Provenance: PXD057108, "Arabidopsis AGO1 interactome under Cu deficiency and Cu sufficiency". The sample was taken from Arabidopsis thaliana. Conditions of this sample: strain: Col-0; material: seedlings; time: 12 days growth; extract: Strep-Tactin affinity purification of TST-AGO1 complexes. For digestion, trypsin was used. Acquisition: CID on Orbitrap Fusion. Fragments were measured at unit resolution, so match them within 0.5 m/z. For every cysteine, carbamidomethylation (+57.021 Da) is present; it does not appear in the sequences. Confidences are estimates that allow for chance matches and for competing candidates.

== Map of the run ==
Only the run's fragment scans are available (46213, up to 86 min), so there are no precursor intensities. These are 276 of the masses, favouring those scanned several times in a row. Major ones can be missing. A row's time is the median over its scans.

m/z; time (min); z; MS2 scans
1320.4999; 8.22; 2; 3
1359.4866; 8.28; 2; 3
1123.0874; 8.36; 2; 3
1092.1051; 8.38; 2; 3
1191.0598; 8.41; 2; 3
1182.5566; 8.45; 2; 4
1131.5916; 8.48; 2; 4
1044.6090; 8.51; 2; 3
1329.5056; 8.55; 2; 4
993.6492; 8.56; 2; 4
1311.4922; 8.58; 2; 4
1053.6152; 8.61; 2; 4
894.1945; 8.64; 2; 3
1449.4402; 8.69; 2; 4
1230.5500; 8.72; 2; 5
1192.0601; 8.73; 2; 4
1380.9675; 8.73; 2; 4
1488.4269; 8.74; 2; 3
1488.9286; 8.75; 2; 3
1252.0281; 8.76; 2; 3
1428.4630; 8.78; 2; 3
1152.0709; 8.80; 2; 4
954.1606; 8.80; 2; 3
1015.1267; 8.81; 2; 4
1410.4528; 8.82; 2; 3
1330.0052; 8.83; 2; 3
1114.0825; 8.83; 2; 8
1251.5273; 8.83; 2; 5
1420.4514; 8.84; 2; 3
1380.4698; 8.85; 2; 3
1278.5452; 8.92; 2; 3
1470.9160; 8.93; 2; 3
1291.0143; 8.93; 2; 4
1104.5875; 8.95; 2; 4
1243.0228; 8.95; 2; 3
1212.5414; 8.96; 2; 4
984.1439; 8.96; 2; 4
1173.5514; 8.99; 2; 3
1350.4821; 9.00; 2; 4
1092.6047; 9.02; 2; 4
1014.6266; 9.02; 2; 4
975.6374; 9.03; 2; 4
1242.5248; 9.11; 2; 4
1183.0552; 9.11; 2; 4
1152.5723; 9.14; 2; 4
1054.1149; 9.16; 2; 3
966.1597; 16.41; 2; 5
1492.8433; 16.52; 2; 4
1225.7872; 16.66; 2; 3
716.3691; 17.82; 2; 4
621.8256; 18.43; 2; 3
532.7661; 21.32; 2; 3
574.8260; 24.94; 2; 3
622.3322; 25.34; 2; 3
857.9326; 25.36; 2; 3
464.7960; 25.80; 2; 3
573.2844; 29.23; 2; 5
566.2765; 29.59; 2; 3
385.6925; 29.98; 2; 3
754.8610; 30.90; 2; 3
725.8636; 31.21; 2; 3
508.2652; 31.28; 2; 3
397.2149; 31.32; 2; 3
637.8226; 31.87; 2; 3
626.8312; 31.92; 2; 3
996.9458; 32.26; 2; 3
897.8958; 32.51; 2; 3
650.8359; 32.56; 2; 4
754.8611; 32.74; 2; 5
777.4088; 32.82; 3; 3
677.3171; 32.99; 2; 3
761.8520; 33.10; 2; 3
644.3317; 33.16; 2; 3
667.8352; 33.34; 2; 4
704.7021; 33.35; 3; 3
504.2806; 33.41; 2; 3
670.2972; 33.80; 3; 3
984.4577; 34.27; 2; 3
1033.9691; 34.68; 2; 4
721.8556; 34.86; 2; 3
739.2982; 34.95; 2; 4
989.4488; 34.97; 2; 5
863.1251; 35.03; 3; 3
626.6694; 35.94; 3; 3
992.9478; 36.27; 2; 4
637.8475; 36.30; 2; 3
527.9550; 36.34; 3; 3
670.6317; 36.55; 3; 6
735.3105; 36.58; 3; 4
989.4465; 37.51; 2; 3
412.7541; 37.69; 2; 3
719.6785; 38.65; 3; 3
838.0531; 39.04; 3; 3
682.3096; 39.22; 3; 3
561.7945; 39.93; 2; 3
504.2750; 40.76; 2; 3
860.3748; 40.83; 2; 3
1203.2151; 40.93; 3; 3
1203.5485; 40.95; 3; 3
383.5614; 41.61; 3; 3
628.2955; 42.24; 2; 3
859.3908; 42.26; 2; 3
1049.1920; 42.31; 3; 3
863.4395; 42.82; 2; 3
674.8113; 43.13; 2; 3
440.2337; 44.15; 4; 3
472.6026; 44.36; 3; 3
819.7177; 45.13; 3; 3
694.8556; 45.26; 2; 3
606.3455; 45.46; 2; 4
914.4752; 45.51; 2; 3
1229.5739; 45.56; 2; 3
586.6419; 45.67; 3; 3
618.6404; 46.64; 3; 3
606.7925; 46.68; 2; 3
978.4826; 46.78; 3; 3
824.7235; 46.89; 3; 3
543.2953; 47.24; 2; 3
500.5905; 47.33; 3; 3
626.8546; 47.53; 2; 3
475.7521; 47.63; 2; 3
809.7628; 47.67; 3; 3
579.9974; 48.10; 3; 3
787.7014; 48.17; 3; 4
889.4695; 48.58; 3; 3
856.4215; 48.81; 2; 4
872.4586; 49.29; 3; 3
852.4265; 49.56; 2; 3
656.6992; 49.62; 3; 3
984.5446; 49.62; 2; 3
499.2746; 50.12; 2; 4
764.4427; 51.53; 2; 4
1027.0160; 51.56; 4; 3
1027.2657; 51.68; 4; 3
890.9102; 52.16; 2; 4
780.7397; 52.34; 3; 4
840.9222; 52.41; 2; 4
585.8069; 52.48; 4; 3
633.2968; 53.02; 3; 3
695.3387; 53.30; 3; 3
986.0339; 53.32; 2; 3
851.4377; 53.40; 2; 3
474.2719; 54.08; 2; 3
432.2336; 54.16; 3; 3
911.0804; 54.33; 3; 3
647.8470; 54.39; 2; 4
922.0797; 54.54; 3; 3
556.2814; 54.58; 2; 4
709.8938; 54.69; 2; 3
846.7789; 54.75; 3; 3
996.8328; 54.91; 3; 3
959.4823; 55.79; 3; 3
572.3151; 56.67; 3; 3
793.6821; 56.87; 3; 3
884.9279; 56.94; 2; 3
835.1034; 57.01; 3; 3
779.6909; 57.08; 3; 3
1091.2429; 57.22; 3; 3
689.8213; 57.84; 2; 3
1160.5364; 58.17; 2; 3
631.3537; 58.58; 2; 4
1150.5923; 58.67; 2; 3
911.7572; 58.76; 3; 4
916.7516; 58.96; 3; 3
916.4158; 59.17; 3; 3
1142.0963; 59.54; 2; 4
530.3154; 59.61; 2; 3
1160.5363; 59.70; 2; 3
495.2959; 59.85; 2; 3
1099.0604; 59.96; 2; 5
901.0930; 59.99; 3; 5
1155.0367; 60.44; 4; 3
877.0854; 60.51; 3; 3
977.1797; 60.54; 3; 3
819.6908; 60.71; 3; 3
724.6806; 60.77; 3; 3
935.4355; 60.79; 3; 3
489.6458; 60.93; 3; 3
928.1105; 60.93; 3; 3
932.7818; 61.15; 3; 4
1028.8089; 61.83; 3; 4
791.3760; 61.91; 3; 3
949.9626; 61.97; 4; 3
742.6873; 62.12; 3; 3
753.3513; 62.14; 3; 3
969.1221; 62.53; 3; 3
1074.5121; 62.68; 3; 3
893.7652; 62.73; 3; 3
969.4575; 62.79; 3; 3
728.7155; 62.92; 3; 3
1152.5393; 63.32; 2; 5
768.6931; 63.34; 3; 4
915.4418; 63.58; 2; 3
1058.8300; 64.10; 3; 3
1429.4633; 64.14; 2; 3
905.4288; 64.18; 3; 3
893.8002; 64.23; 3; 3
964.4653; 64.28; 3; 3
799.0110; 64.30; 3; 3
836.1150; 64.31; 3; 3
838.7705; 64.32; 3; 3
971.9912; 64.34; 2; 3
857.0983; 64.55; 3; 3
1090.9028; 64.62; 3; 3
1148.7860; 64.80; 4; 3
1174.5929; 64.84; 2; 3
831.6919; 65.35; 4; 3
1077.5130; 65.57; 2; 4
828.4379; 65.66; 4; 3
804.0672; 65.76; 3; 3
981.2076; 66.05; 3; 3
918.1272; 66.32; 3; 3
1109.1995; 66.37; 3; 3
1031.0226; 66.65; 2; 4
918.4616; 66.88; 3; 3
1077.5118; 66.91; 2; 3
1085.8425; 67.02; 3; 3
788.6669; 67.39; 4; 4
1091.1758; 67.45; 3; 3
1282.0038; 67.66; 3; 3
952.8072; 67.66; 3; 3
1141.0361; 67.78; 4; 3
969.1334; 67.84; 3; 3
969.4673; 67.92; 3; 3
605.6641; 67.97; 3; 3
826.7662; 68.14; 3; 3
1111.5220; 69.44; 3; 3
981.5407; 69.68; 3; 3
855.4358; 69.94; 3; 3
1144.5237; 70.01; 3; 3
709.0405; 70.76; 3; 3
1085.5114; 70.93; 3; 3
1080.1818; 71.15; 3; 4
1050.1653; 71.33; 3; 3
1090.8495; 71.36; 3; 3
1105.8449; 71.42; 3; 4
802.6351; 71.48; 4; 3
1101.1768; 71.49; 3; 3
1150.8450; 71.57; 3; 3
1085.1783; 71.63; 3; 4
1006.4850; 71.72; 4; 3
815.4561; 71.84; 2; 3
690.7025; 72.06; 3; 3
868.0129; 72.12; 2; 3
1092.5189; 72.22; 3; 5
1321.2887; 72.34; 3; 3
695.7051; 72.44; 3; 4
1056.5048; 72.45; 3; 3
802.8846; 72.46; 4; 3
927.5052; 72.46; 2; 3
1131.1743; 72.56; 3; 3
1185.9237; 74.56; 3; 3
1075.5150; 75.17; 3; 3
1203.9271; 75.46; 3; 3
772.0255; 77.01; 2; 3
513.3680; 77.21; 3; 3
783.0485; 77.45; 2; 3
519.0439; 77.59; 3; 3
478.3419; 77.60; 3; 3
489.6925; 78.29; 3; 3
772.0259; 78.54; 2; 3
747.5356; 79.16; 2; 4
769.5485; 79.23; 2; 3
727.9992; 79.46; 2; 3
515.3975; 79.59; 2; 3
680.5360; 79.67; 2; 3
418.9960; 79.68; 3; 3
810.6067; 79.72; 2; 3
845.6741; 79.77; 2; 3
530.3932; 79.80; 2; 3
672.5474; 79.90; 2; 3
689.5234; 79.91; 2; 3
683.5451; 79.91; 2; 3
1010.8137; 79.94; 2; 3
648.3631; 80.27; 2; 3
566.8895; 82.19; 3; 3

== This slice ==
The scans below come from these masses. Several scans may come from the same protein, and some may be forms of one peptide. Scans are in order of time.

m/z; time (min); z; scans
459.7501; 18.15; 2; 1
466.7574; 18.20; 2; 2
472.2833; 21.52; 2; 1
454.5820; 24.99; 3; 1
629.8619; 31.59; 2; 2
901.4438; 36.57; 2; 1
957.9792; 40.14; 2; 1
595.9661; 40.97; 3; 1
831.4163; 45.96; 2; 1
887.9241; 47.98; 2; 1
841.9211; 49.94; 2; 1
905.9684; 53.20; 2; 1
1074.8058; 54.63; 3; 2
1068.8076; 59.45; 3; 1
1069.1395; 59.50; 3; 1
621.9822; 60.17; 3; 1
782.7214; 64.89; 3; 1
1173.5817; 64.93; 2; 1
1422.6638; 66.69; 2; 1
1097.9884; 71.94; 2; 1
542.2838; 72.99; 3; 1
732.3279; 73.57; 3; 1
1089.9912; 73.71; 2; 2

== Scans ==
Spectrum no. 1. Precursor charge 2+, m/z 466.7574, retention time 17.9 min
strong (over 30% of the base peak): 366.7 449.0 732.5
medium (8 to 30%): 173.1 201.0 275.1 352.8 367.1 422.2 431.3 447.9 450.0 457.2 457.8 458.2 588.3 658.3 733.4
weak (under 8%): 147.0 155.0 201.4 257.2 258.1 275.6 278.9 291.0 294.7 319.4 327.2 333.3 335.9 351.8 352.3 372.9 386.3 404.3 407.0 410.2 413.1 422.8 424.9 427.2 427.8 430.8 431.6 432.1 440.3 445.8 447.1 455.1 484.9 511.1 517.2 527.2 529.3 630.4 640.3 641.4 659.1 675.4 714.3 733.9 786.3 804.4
Proposed peptide: AEGSALEKK [0.99]
Protein: Alanine--tRNA ligase (ALATS, P36428)
Ions assigned: 147.0 is y1, 173.1 is a2, 201.0 is b2, 257.2 is y2-18, 275.1 is y2, 327.2 is b4-18, 366.7 is y7^2, 386.3 is y3-18, 404.3 is y3, 422.2 is y8-18^2, 431.3 is y8^2, 457.8 is precursor-18^2, 517.2 is y4, 529.3 is b6, 588.3 is y5, 640.3 is b7-18, 641.4 is b7-18 M+1, 658.3 is b7, 659.1 is b7 M+1, 675.4 is y6, 732.5 is y7, 733.4 is y7 M+1, 786.3 is b8

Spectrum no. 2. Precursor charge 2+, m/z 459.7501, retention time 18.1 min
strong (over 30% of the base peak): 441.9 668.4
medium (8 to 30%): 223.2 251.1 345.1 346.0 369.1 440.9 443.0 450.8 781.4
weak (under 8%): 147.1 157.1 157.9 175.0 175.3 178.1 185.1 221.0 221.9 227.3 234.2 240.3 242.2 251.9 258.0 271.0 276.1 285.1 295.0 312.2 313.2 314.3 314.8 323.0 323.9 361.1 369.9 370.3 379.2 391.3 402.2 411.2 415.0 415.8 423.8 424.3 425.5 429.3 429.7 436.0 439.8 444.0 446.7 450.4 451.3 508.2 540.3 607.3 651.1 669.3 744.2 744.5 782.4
Proposed peptide: HLQEVHR [0.99]
Protein: DUF1421 domain-containing protein (AN1_LOCUS19610, A0A654FTJ8)
Ions assigned: 157.1 is y1-18, 175.0 is y1, 223.2 is a2, 251.1 is b2, 361.1 is b3-18, 379.2 is b3, 411.2 is y3, 450.8 is precursor-18^2, 508.2 is b4, 540.3 is y4, 668.4 is y5, 669.3 is y5 M+1, 781.4 is y6, 782.4 is y6 M+1

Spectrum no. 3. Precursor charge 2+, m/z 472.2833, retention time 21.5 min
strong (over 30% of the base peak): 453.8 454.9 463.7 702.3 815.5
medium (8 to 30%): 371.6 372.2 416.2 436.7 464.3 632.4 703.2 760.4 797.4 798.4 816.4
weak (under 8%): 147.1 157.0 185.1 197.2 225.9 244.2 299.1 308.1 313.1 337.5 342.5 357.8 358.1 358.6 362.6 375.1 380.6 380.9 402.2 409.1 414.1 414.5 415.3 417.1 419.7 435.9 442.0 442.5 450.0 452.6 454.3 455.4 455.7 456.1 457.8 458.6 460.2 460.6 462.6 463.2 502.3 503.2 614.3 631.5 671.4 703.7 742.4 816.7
Proposed peptide: KIAEQNLK [0.99]
Protein: Alanine--tRNA ligase (ALATS, P36428)
Ions assigned: 147.1 is y1, 463.7 is precursor-18^2, 502.3 is y4, 614.3 is y5-17, 631.5 is y5, 702.3 is y6, 703.2 is y6 M+1, 797.4 is b7, 798.4 is y7-17, 815.5 is y7, 816.4 is y7 M+1

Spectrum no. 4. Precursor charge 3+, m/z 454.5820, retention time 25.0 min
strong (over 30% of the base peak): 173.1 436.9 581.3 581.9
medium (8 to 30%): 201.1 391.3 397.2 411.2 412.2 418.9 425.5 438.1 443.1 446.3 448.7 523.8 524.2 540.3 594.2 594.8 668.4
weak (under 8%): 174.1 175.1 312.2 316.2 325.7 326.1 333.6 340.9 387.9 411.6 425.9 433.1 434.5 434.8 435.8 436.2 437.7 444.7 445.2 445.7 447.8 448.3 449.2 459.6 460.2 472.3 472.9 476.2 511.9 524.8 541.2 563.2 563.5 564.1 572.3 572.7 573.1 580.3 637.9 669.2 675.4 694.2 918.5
Relative to scan 2, this peptide measures about 443.24 Da heavier. Recurring here: that scan's y1, y3, y4 and y5.
Proposed peptide: SLDKHLQEVHR [0.99]
Protein: DUF1421 domain-containing protein (AN1_LOCUS19610, A0A654FTJ8)
Ions assigned: 173.1 is a2, 175.1 is y1, 201.1 is b2, 312.2 is y2, 316.2 is b3, 391.3 is y6^2, 411.2 is y3, 425.5 is y10^3, 448.7 is precursor-18^3, 523.8 is y8^2, 540.3 is y4, 541.2 is y4 M+1, 581.3 is b5 or y9^2, 594.2 is b10^2, 637.9 is y10^2, 668.4 is y5, 918.5 is y7

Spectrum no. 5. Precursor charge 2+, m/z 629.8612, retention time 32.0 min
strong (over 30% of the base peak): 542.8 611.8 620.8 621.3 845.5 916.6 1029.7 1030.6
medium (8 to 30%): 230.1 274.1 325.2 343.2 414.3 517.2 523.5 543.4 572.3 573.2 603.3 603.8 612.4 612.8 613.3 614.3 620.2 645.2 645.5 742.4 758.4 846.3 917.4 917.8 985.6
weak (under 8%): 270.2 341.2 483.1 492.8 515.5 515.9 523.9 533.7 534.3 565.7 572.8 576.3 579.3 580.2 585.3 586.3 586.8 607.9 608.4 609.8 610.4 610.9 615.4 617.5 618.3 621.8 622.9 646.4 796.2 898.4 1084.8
Proposed peptide: TKIASLQNEVR [0.99]
Protein: Alanine--tRNA ligase (ALATS, P36428)
Ions assigned: 230.1 is b2, 274.1 is y2, 325.2 is b3-18, 343.2 is b3, 414.3 is b4, 515.5 is y9^2, 517.2 is y4, 542.8 is b10^2, 614.3 is b6, 615.4 is b6 M+1, 620.8 is precursor-18^2, 645.5 is y5, 646.4 is y5 M+1, 742.4 is b7, 758.4 is y6, 845.5 is y7, 846.3 is y7 M+1, 898.4 is y8-18, 916.6 is y8, 917.4 is y8 M+1, 985.6 is b9, 1029.7 is y9, 1030.6 is y9 M+1, 1084.8 is b10

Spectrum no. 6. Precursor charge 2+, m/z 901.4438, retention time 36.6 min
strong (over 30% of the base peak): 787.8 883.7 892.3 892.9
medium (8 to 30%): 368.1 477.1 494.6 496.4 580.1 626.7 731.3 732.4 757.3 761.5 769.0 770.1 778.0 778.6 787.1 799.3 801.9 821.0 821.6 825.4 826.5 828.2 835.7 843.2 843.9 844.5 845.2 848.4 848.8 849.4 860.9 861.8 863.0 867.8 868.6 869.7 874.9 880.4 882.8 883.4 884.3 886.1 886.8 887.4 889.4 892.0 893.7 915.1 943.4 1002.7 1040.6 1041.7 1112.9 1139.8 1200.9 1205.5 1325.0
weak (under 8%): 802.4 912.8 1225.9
Proposed peptide: QAGGAIVM[+15.9949]DADATSTLHK [0.90]
Protein: Alanine--tRNA ligase (ALATS, P36428)
Ions assigned: 368.1 is b5-17, 757.3 is y7, 801.9 is y16^2, 892.9 is precursor-18^2, 943.4 is y9, 1205.5 is y11

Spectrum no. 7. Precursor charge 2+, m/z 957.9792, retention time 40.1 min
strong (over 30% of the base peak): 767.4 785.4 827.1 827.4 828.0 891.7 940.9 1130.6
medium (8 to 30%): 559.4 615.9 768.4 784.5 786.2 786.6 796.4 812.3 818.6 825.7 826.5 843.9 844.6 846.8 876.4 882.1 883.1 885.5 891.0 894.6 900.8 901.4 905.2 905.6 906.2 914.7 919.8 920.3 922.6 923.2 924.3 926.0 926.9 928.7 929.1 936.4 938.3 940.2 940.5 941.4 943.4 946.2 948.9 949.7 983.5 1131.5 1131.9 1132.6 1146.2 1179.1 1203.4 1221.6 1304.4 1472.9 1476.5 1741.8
Proposed peptide: FDFSHGKPVDPEDLRR [0.90]
Protein: Alanine--tRNA ligase (ALATS, P36428)
Ions assigned: 559.4 is y4, 767.4 is y6-18, 768.4 is y6-18 M+1, 785.4 is y6, 827.1 is y14^2, 948.9 is precursor-18^2, 1130.6 is b10, 1131.5 is b10 M+1

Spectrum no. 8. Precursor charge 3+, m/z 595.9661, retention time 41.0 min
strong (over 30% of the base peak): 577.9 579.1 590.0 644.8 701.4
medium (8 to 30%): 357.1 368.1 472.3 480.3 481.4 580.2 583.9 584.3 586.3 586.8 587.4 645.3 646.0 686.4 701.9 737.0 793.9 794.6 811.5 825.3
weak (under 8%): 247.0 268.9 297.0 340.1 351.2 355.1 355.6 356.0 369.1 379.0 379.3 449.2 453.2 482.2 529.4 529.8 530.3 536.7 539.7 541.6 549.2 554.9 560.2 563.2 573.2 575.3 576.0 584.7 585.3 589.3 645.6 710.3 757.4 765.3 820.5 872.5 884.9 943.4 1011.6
Against scan 6, the neutral mass is about 16.00 Da lighter. The peaks in common include that scan's y7 and y9. Shifted by that mass, divided by the ion's charge: scan 6's y16^2 to 793.9.
Proposed peptide: QAGGAIVMDADATSTLHK [0.99]
Protein: Alanine--tRNA ligase (ALATS, P36428)
Ions assigned: 357.1 is a5, 368.1 is b5-17, 369.1 is b5-17 M+1, 472.3 is y9^2, 480.3 is b6-18 or y4-18, 481.4 is y4-17 or b6-17, 586.3 is y11-18^2, 590.0 is precursor-18^3, 644.8 is y12^2 or b14^2, 686.4 is y6, 701.4 is y13^2, 710.3 is b8-18, 737.0 is y14^2, 757.4 is y7, 793.9 is y16^2, 811.5 is b17-18^2, 825.3 is b9-18, 872.5 is y8, 943.4 is y9

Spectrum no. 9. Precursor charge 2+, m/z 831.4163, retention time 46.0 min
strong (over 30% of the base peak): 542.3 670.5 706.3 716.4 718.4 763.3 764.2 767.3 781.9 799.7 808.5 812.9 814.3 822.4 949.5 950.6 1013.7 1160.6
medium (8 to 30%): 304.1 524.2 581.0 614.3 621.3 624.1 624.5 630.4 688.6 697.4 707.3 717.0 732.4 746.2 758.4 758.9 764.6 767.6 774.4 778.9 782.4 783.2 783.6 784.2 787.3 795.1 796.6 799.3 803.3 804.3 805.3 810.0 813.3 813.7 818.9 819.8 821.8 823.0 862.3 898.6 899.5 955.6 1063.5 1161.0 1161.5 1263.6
Proposed peptide: VMGDVFTELKEHEK [0.99]
Protein: Alanine--tRNA ligase (ALATS, P36428)
Ions assigned: 542.3 is y4, 581.0 is y9^2, 621.3 is a6, 630.4 is y10^2, 670.5 is y5, 716.4 is y12^2, 732.4 is b7-18, 781.9 is y13^2, 783.6 is y6, 822.4 is precursor-18^2, 1013.7 is y8, 1160.6 is y9

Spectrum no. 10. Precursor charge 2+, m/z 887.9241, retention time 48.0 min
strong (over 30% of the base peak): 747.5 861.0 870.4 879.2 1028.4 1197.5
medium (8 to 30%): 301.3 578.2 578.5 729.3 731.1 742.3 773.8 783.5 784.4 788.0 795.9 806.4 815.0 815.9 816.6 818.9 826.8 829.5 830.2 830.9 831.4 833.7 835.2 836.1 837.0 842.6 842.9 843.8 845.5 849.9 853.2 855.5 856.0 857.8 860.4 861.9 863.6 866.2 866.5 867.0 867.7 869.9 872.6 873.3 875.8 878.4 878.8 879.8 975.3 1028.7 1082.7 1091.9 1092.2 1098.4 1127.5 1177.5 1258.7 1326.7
Proposed peptide: KGMSIMVFSTDESTNK [0.90]
Protein: Alanine--tRNA ligase (ALATS, P36428)
Ions assigned: 578.5 is y5, 729.3 is b7-18, 747.5 is b7, 879.2 is precursor-18^2, 1028.4 is y9, 1082.7 is b10, 1127.5 is y10, 1197.5 is b11, 1258.7 is y11, 1326.7 is b12

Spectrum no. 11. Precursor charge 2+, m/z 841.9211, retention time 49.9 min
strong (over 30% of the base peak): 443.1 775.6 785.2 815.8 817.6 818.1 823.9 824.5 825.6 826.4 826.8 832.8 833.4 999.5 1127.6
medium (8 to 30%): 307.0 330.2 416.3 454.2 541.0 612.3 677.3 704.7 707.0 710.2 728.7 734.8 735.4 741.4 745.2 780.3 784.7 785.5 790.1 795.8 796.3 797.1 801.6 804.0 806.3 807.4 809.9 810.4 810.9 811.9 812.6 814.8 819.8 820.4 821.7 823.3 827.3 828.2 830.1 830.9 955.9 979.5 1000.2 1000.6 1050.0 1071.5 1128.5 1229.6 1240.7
Proposed peptide: ITDIIKEEEASFCK [0.99]
Protein: Alanine--tRNA ligase (ALATS, P36428)
Ions assigned: 330.2 is b3, 454.2 is y3, 612.3 is y5, 741.4 is y6, 832.8 is precursor-18^2, 999.5 is y8, 1071.5 is b9, 1127.6 is y9, 1128.5 is y9 M+1, 1229.6 is b11, 1240.7 is y10

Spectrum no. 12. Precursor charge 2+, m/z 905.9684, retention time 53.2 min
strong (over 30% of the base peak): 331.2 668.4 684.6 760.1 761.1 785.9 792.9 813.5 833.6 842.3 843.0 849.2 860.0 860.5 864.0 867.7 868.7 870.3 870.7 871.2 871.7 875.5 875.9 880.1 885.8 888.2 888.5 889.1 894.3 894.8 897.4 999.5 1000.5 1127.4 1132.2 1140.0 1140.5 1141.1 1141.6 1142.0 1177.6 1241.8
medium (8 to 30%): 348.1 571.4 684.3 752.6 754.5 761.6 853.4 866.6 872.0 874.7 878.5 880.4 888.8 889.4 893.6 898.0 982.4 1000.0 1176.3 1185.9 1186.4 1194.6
Proposed peptide: KITDIIKEEEASFCK [0.99]
Protein: Alanine--tRNA ligase (ALATS, P36428)
Ions assigned: 571.4 is b5, 684.6 is b6, 853.4 is y7-17, 870.3 is y7, 982.4 is y8-17, 999.5 is y8, 1127.4 is y9

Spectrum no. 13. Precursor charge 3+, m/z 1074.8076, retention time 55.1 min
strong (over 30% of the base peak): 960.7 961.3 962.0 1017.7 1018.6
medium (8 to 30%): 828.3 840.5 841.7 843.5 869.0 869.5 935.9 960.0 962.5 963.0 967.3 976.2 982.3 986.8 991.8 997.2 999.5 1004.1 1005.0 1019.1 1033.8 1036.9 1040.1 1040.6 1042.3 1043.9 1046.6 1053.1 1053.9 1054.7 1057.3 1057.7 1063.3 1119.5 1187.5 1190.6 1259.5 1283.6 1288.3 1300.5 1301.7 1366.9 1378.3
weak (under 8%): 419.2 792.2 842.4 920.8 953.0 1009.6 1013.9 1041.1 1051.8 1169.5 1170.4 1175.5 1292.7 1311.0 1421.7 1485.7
Proposed peptide: MSYSPQTGDGYLPSGPPPPSGYANAM[+15.9949]YEGGR via the M+2 peak [0.55]; else MSYSPQTGDGYLPSGPPPPSGYAN[+0.9840]AM[+15.9949]YEGGR via the M+1 peak [0.05]; else other [0.40]
Either deamidation, or the instrument picked a heavier isotope.
Protein: DUF1421 domain-containing protein (AN1_LOCUS19610, A0A654FTJ8), if the peptide is right
Ions assigned (first sequence): 792.2 is y15^2, 840.5 is y16^2, 869.0 is y17^2, 961.3 is y19^2, 967.3 is b9, 1017.7 is y20^2, 1169.5 is b11-18, 1170.4 is b11-17, 1187.5 is b11, 1300.5 is b12, 1485.7 is y14

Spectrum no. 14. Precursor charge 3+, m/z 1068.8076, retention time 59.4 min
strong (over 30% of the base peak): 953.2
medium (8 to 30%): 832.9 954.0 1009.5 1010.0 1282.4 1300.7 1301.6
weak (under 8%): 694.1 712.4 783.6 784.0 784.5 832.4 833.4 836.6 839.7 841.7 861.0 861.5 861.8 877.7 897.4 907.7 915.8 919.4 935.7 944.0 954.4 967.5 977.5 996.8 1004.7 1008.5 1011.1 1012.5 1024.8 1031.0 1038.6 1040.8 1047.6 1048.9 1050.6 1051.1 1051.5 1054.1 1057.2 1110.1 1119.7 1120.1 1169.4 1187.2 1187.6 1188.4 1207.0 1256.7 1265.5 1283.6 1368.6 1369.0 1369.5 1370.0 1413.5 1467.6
Proposed peptide: MSYSPQTGDGYLPSGPPPPSGYANAMYEGGR [0.90]
Protein: DUF1421 domain-containing protein (AN1_LOCUS19610, A0A654FTJ8)
Ions assigned: 712.4 is y6, 783.6 is y7, 784.0 is y15^2, 832.9 is y16^2, 861.0 is y17^2, 897.4 is y8, 953.2 is y19^2, 967.5 is b9, 1187.6 is b11, 1300.7 is b12, 1301.6 is b12 M+1

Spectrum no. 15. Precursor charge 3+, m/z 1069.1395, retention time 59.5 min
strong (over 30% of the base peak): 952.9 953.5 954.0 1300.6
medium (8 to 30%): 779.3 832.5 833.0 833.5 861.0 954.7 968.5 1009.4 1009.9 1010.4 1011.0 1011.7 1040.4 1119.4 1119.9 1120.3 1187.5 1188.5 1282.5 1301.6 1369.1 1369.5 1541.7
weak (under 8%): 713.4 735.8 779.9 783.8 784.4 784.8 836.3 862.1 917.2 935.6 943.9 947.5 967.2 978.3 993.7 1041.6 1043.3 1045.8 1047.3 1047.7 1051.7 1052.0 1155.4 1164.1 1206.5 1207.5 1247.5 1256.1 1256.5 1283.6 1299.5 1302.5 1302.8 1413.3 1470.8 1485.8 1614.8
Proposed peptide: MSYSPQTGDGYLPSGPPPPSGYAN[+0.9840]AMYEGGR [0.20]; else MSYSPQTGDGYLPSGPPPPSGYANAMYEGGR via the M+1 peak [0.05]; else other [0.75]
Protein: DUF1421 domain-containing protein (AN1_LOCUS19610, A0A654FTJ8), if the peptide is right
Ions assigned (first sequence): 784.4 is y15^2, 833.0 is y16^2, 953.5 is y19^2, 1009.4 is b20^2, 1009.9 is y20^2, 1119.4 is b22^2, 1119.9 is y22^2, 1187.5 is b11, 1188.5 is b11 M+1, 1256.5 is y25^2, 1282.5 is b12-18, 1300.6 is b12, 1301.6 is b12 M+1, 1369.1 is y27^2, 1470.8 is y14, 1541.7 is b15

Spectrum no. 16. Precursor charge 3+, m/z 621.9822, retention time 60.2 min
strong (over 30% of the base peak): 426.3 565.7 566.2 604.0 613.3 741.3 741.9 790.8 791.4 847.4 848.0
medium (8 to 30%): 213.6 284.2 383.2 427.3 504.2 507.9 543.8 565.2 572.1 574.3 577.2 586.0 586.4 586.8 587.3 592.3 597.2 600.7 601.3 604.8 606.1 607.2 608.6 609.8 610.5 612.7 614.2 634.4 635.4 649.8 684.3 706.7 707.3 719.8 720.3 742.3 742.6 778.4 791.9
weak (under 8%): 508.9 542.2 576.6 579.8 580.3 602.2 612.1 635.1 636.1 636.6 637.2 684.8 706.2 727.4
Proposed peptide: GLLVDVDGFNKAMEEAR [0.99]
Protein: Alanine--tRNA ligase (ALATS, P36428)
Ions assigned: 284.2 is b3, 383.2 is b4, 504.2 is y4, 565.7 is y15^3, 576.6 is y10^2, 579.8 is b11^2, 634.4 is y11^2, 635.1 is y5, 706.2 is y6, 741.3 is y13^2, 790.8 is y14^2, 847.4 is y15^2

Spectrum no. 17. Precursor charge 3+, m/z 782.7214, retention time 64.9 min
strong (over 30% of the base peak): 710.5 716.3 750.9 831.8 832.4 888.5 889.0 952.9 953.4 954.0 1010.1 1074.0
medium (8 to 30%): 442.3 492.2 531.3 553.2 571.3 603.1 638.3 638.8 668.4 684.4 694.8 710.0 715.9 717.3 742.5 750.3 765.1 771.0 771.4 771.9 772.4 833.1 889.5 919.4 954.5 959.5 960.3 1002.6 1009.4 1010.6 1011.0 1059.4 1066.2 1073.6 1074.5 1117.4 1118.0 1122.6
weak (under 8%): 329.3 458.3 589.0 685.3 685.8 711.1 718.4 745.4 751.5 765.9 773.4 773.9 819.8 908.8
Proposed peptide: LSQLELYCYNLDKTIGEMR [0.99]
Protein: DUF1421 domain-containing protein (AN1_LOCUS19610, A0A654FTJ8)
Ions assigned: 329.3 is b3, 442.3 is b4, 492.2 is y4, 553.2 is b5-18, 571.3 is b5, 589.0 is y10^2, 684.4 is b6, 716.3 is y17^3, 750.3 is y12^2, 831.8 is y13^2, 888.5 is y14^2, 953.4 is y15^2, 1009.4 is y16^2, 1073.6 is y17^2, 1117.4 is y18^2

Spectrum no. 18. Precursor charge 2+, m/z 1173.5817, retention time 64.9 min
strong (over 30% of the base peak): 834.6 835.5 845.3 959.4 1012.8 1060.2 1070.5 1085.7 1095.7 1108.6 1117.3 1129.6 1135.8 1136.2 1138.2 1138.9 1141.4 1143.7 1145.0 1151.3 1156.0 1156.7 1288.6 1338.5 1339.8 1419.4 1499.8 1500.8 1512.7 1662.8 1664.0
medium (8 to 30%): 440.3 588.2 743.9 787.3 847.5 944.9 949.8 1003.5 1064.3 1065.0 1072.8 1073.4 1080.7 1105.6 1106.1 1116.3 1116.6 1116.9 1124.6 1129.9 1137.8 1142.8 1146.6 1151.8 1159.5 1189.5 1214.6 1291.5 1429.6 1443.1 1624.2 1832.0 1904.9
Proposed peptide: LSQLELYCYNLDKTIGEMR [0.90]
Protein: DUF1421 domain-containing protein (AN1_LOCUS19610, A0A654FTJ8)
Ions assigned: 834.6 is y7, 835.5 is y7 M+1, 847.5 is b7, 949.8 is y8, 1117.3 is y18^2, 1159.5 is y10-17, 1339.8 is y11, 1499.8 is y12, 1500.8 is y12 M+1, 1512.7 is b12, 1662.8 is y13, 1904.9 is y15

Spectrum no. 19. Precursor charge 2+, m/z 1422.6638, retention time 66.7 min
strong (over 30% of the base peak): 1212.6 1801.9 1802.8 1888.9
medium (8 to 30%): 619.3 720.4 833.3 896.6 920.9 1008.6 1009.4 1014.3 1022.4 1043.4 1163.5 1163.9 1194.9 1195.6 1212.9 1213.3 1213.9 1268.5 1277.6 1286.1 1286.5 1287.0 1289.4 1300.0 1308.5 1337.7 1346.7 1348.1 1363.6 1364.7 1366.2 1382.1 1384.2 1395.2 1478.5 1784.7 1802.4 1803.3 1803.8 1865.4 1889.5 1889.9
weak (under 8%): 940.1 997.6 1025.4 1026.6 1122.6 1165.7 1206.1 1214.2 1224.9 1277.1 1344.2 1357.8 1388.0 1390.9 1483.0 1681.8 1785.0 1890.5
Proposed peptide: SSVFPTSSYSPPEDSLSQDITDTVER [0.99]
Protein: DUF1421 domain-containing protein (AN1_LOCUS19610, A0A654FTJ8)
Ions assigned: 619.3 is y5 or b6, 720.4 is y6, 833.3 is y7, 1025.4 is b10-18, 1026.6 is y18^2, 1043.4 is b10, 1122.6 is b11-18, 1163.5 is y10, 1163.9 is y21^2, 1212.6 is y22^2, 1277.1 is y23-18^2, 1286.1 is y23^2, 1363.6 is y12, 1364.7 is y12 M+1, 1681.8 is b16, 1784.7 is y16-17, 1801.9 is y16, 1888.9 is y17

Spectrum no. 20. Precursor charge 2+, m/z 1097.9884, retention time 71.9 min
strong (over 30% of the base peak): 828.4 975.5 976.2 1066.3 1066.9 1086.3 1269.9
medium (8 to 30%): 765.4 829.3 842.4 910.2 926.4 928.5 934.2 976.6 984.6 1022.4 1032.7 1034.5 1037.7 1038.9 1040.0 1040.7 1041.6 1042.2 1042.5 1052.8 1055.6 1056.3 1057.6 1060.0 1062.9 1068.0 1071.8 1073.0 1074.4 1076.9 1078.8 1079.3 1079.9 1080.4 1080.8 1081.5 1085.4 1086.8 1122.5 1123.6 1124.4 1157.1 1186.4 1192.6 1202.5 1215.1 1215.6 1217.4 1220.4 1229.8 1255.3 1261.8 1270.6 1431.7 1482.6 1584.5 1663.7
Proposed peptide: MSNYDTDVFM[+15.9949]PIFDDIQK [0.90]
Protein: Alanine--tRNA ligase (ALATS, P36428)
Ions assigned: 765.4 is y6, 926.4 is b8, 975.5 is y8, 1032.7 is y17^2, 1056.3 is b9-17, 1122.5 is y9, 1202.5 is b10-18, 1220.4 is b10, 1269.9 is y10

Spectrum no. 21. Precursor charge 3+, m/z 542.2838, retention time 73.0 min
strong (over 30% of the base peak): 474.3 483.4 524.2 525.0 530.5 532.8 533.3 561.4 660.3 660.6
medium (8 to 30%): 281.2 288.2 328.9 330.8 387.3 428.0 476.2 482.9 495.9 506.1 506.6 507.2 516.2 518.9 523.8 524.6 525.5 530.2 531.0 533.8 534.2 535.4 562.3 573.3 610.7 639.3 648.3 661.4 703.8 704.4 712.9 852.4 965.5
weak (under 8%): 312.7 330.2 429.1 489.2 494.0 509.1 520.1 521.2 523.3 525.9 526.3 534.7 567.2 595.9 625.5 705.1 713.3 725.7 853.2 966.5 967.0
Proposed peptide: AEEGFFNGLVSSVIR [0.99]
Protein: Alanine--tRNA ligase (ALATS, P36428)
Ions assigned: 281.2 is y5^2, 288.2 is y2, 330.2 is b3, 330.8 is y6^2, 474.3 is y4, 483.4 is b9^2, 516.2 is b5-18, 523.8 is b10-18^2, 532.8 is b10^2, 561.4 is y5, 562.3 is y5 M+1, 648.3 is y12^2, 660.3 is y6, 712.9 is y13^2, 852.4 is b8, 853.2 is b8 M+1, 965.5 is b9, 966.5 is b9 M+1

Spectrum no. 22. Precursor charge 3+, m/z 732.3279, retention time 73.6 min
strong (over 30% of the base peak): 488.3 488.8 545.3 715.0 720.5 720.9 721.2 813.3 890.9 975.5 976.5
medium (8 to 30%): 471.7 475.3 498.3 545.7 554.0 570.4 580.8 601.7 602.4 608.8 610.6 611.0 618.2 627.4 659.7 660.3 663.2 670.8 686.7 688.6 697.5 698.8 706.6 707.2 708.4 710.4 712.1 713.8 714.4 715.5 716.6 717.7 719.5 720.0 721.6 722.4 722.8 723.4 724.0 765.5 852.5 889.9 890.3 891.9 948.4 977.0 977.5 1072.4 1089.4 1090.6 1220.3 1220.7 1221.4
The same neutral mass as scan 20, in a different charge state, but 2 min later. A modification may sit on another residue here, which would move the fragments between the two sites. The peaks in common include that scan's b10, y6 and y8.
Proposed peptide: M[+15.9949]SNYDTDVFMPIFDDIQK [0.90]
Protein: Alanine--tRNA ligase (ALATS, P36428)
Ions assigned: 488.3 is y8^2, 545.3 is b9^2, 554.0 is y9^2, 611.0 is b10^2, 618.2 is y5, 627.4 is y10^2 or b5, 765.5 is y6, 975.5 is y8, 976.5 is y8 M+1, 1089.4 is b9, 1220.3 is b10

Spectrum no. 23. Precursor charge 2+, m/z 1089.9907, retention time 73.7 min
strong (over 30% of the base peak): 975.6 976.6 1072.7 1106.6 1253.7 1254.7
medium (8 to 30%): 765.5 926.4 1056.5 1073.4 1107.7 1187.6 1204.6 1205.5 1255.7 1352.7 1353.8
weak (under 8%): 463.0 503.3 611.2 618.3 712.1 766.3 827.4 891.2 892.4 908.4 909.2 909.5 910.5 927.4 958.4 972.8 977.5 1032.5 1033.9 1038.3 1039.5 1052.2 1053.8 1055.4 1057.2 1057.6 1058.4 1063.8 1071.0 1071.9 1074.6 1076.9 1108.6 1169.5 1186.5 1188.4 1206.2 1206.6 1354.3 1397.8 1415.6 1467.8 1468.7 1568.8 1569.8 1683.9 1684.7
Compared with scan 22, this peptide measures about 16.00 Da lighter. Shared peaks include scan 22's y5, y6 and y8. Shifted by that mass: that scan's b9 to 1073.4, b10 to 1204.6.
Proposed peptide: MSNYDTDVFMPIFDDIQK [0.99]
Protein: Alanine--tRNA ligase (ALATS, P36428)
Ions assigned: 503.3 is y4, 611.2 is b5, 618.3 is y5, 765.5 is y6, 827.4 is b7, 908.4 is b8-18, 909.2 is b8-18 M+1, 926.4 is b8, 927.4 is b8 M+1, 975.6 is y8, 976.6 is y8 M+1, 1055.4 is b9-18, 1056.5 is b9-17, 1073.4 is b9, 1074.6 is b9 M+1, 1106.6 is y9, 1107.7 is y9 M+1, 1186.5 is b10-18, 1187.6 is b10-17, 1188.4 is b10-17 M+1, 1204.6 is b10, 1205.5 is b10 M+1, 1253.7 is y10, 1254.7 is y10 M+1, 1352.7 is y11, 1467.8 is y12, 1468.7 is y12 M+1, 1568.8 is y13, 1569.8 is y13 M+1, 1683.9 is y14, 1684.7 is y14 M+1

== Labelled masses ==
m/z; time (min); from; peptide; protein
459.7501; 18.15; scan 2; HLQEVHR; DUF1421 domain-containing protein (A0A654FTJ8)
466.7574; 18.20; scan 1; AEGSALEKK; ALATS
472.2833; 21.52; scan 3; KIAEQNLK; ALATS
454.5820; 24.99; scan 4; SLDKHLQEVHR; DUF1421 domain-containing protein (A0A654FTJ8)
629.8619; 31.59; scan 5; TKIASLQNEVR; ALATS
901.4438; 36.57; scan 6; QAGGAIVM[+15.9949]DADATSTLHK; ALATS
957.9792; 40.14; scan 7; FDFSHGKPVDPEDLRR; ALATS
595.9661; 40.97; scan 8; QAGGAIVMDADATSTLHK; ALATS
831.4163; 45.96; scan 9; VMGDVFTELKEHEK; ALATS
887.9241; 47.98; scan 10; KGMSIMVFSTDESTNK; ALATS
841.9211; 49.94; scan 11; ITDIIKEEEASFCK; ALATS
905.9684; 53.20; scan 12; KITDIIKEEEASFCK; ALATS
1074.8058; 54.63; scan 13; MSYSPQTGDGYLPSGPPPPSGYANAM[+15.9949]YEGGR via the M+2 peak (uncertain); DUF1421 domain-containing protein (A0A654FTJ8), if the peptide is right
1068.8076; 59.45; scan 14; MSYSPQTGDGYLPSGPPPPSGYANAMYEGGR; DUF1421 domain-containing protein (A0A654FTJ8)
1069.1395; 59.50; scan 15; MSYSPQTGDGYLPSGPPPPSGYAN[+0.9840]AMYEGGR (only a guess); DUF1421 domain-containing protein (A0A654FTJ8), if the peptide is right
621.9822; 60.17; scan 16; GLLVDVDGFNKAMEEAR; ALATS
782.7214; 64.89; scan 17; LSQLELYCYNLDKTIGEMR; DUF1421 domain-containing protein (A0A654FTJ8)
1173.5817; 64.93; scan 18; LSQLELYCYNLDKTIGEMR; DUF1421 domain-containing protein (A0A654FTJ8)
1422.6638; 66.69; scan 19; SSVFPTSSYSPPEDSLSQDITDTVER; DUF1421 domain-containing protein (A0A654FTJ8)
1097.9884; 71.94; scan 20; MSNYDTDVFM[+15.9949]PIFDDIQK; ALATS
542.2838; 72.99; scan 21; AEEGFFNGLVSSVIR; ALATS
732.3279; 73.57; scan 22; M[+15.9949]SNYDTDVFMPIFDDIQK; ALATS
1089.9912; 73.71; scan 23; MSNYDTDVFMPIFDDIQK; ALATS

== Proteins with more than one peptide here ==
- Scans 1, 3, 5, 6, 7, 8, 9, 10, 11, 12, 16, 20, 21, 22 and 23: 12 peptides of Alanine--tRNA ligase (ALATS, P36428). These scans cover residues 308-325, 394-437, 485-501, 511-528, 678-693, 822-830, 853-863, 868-875 and 920-935 of its 1003 residues.
- Scans 2, 4, 14, 17, 18 and 19: 5 peptides of DUF1421 domain-containing protein (AN1_LOCUS19610, A0A654FTJ8). These scans cover residues 62-87, 107-125, 141-151 and 366-396 of its 495 residues. Scans 13 and 15 may belong here too.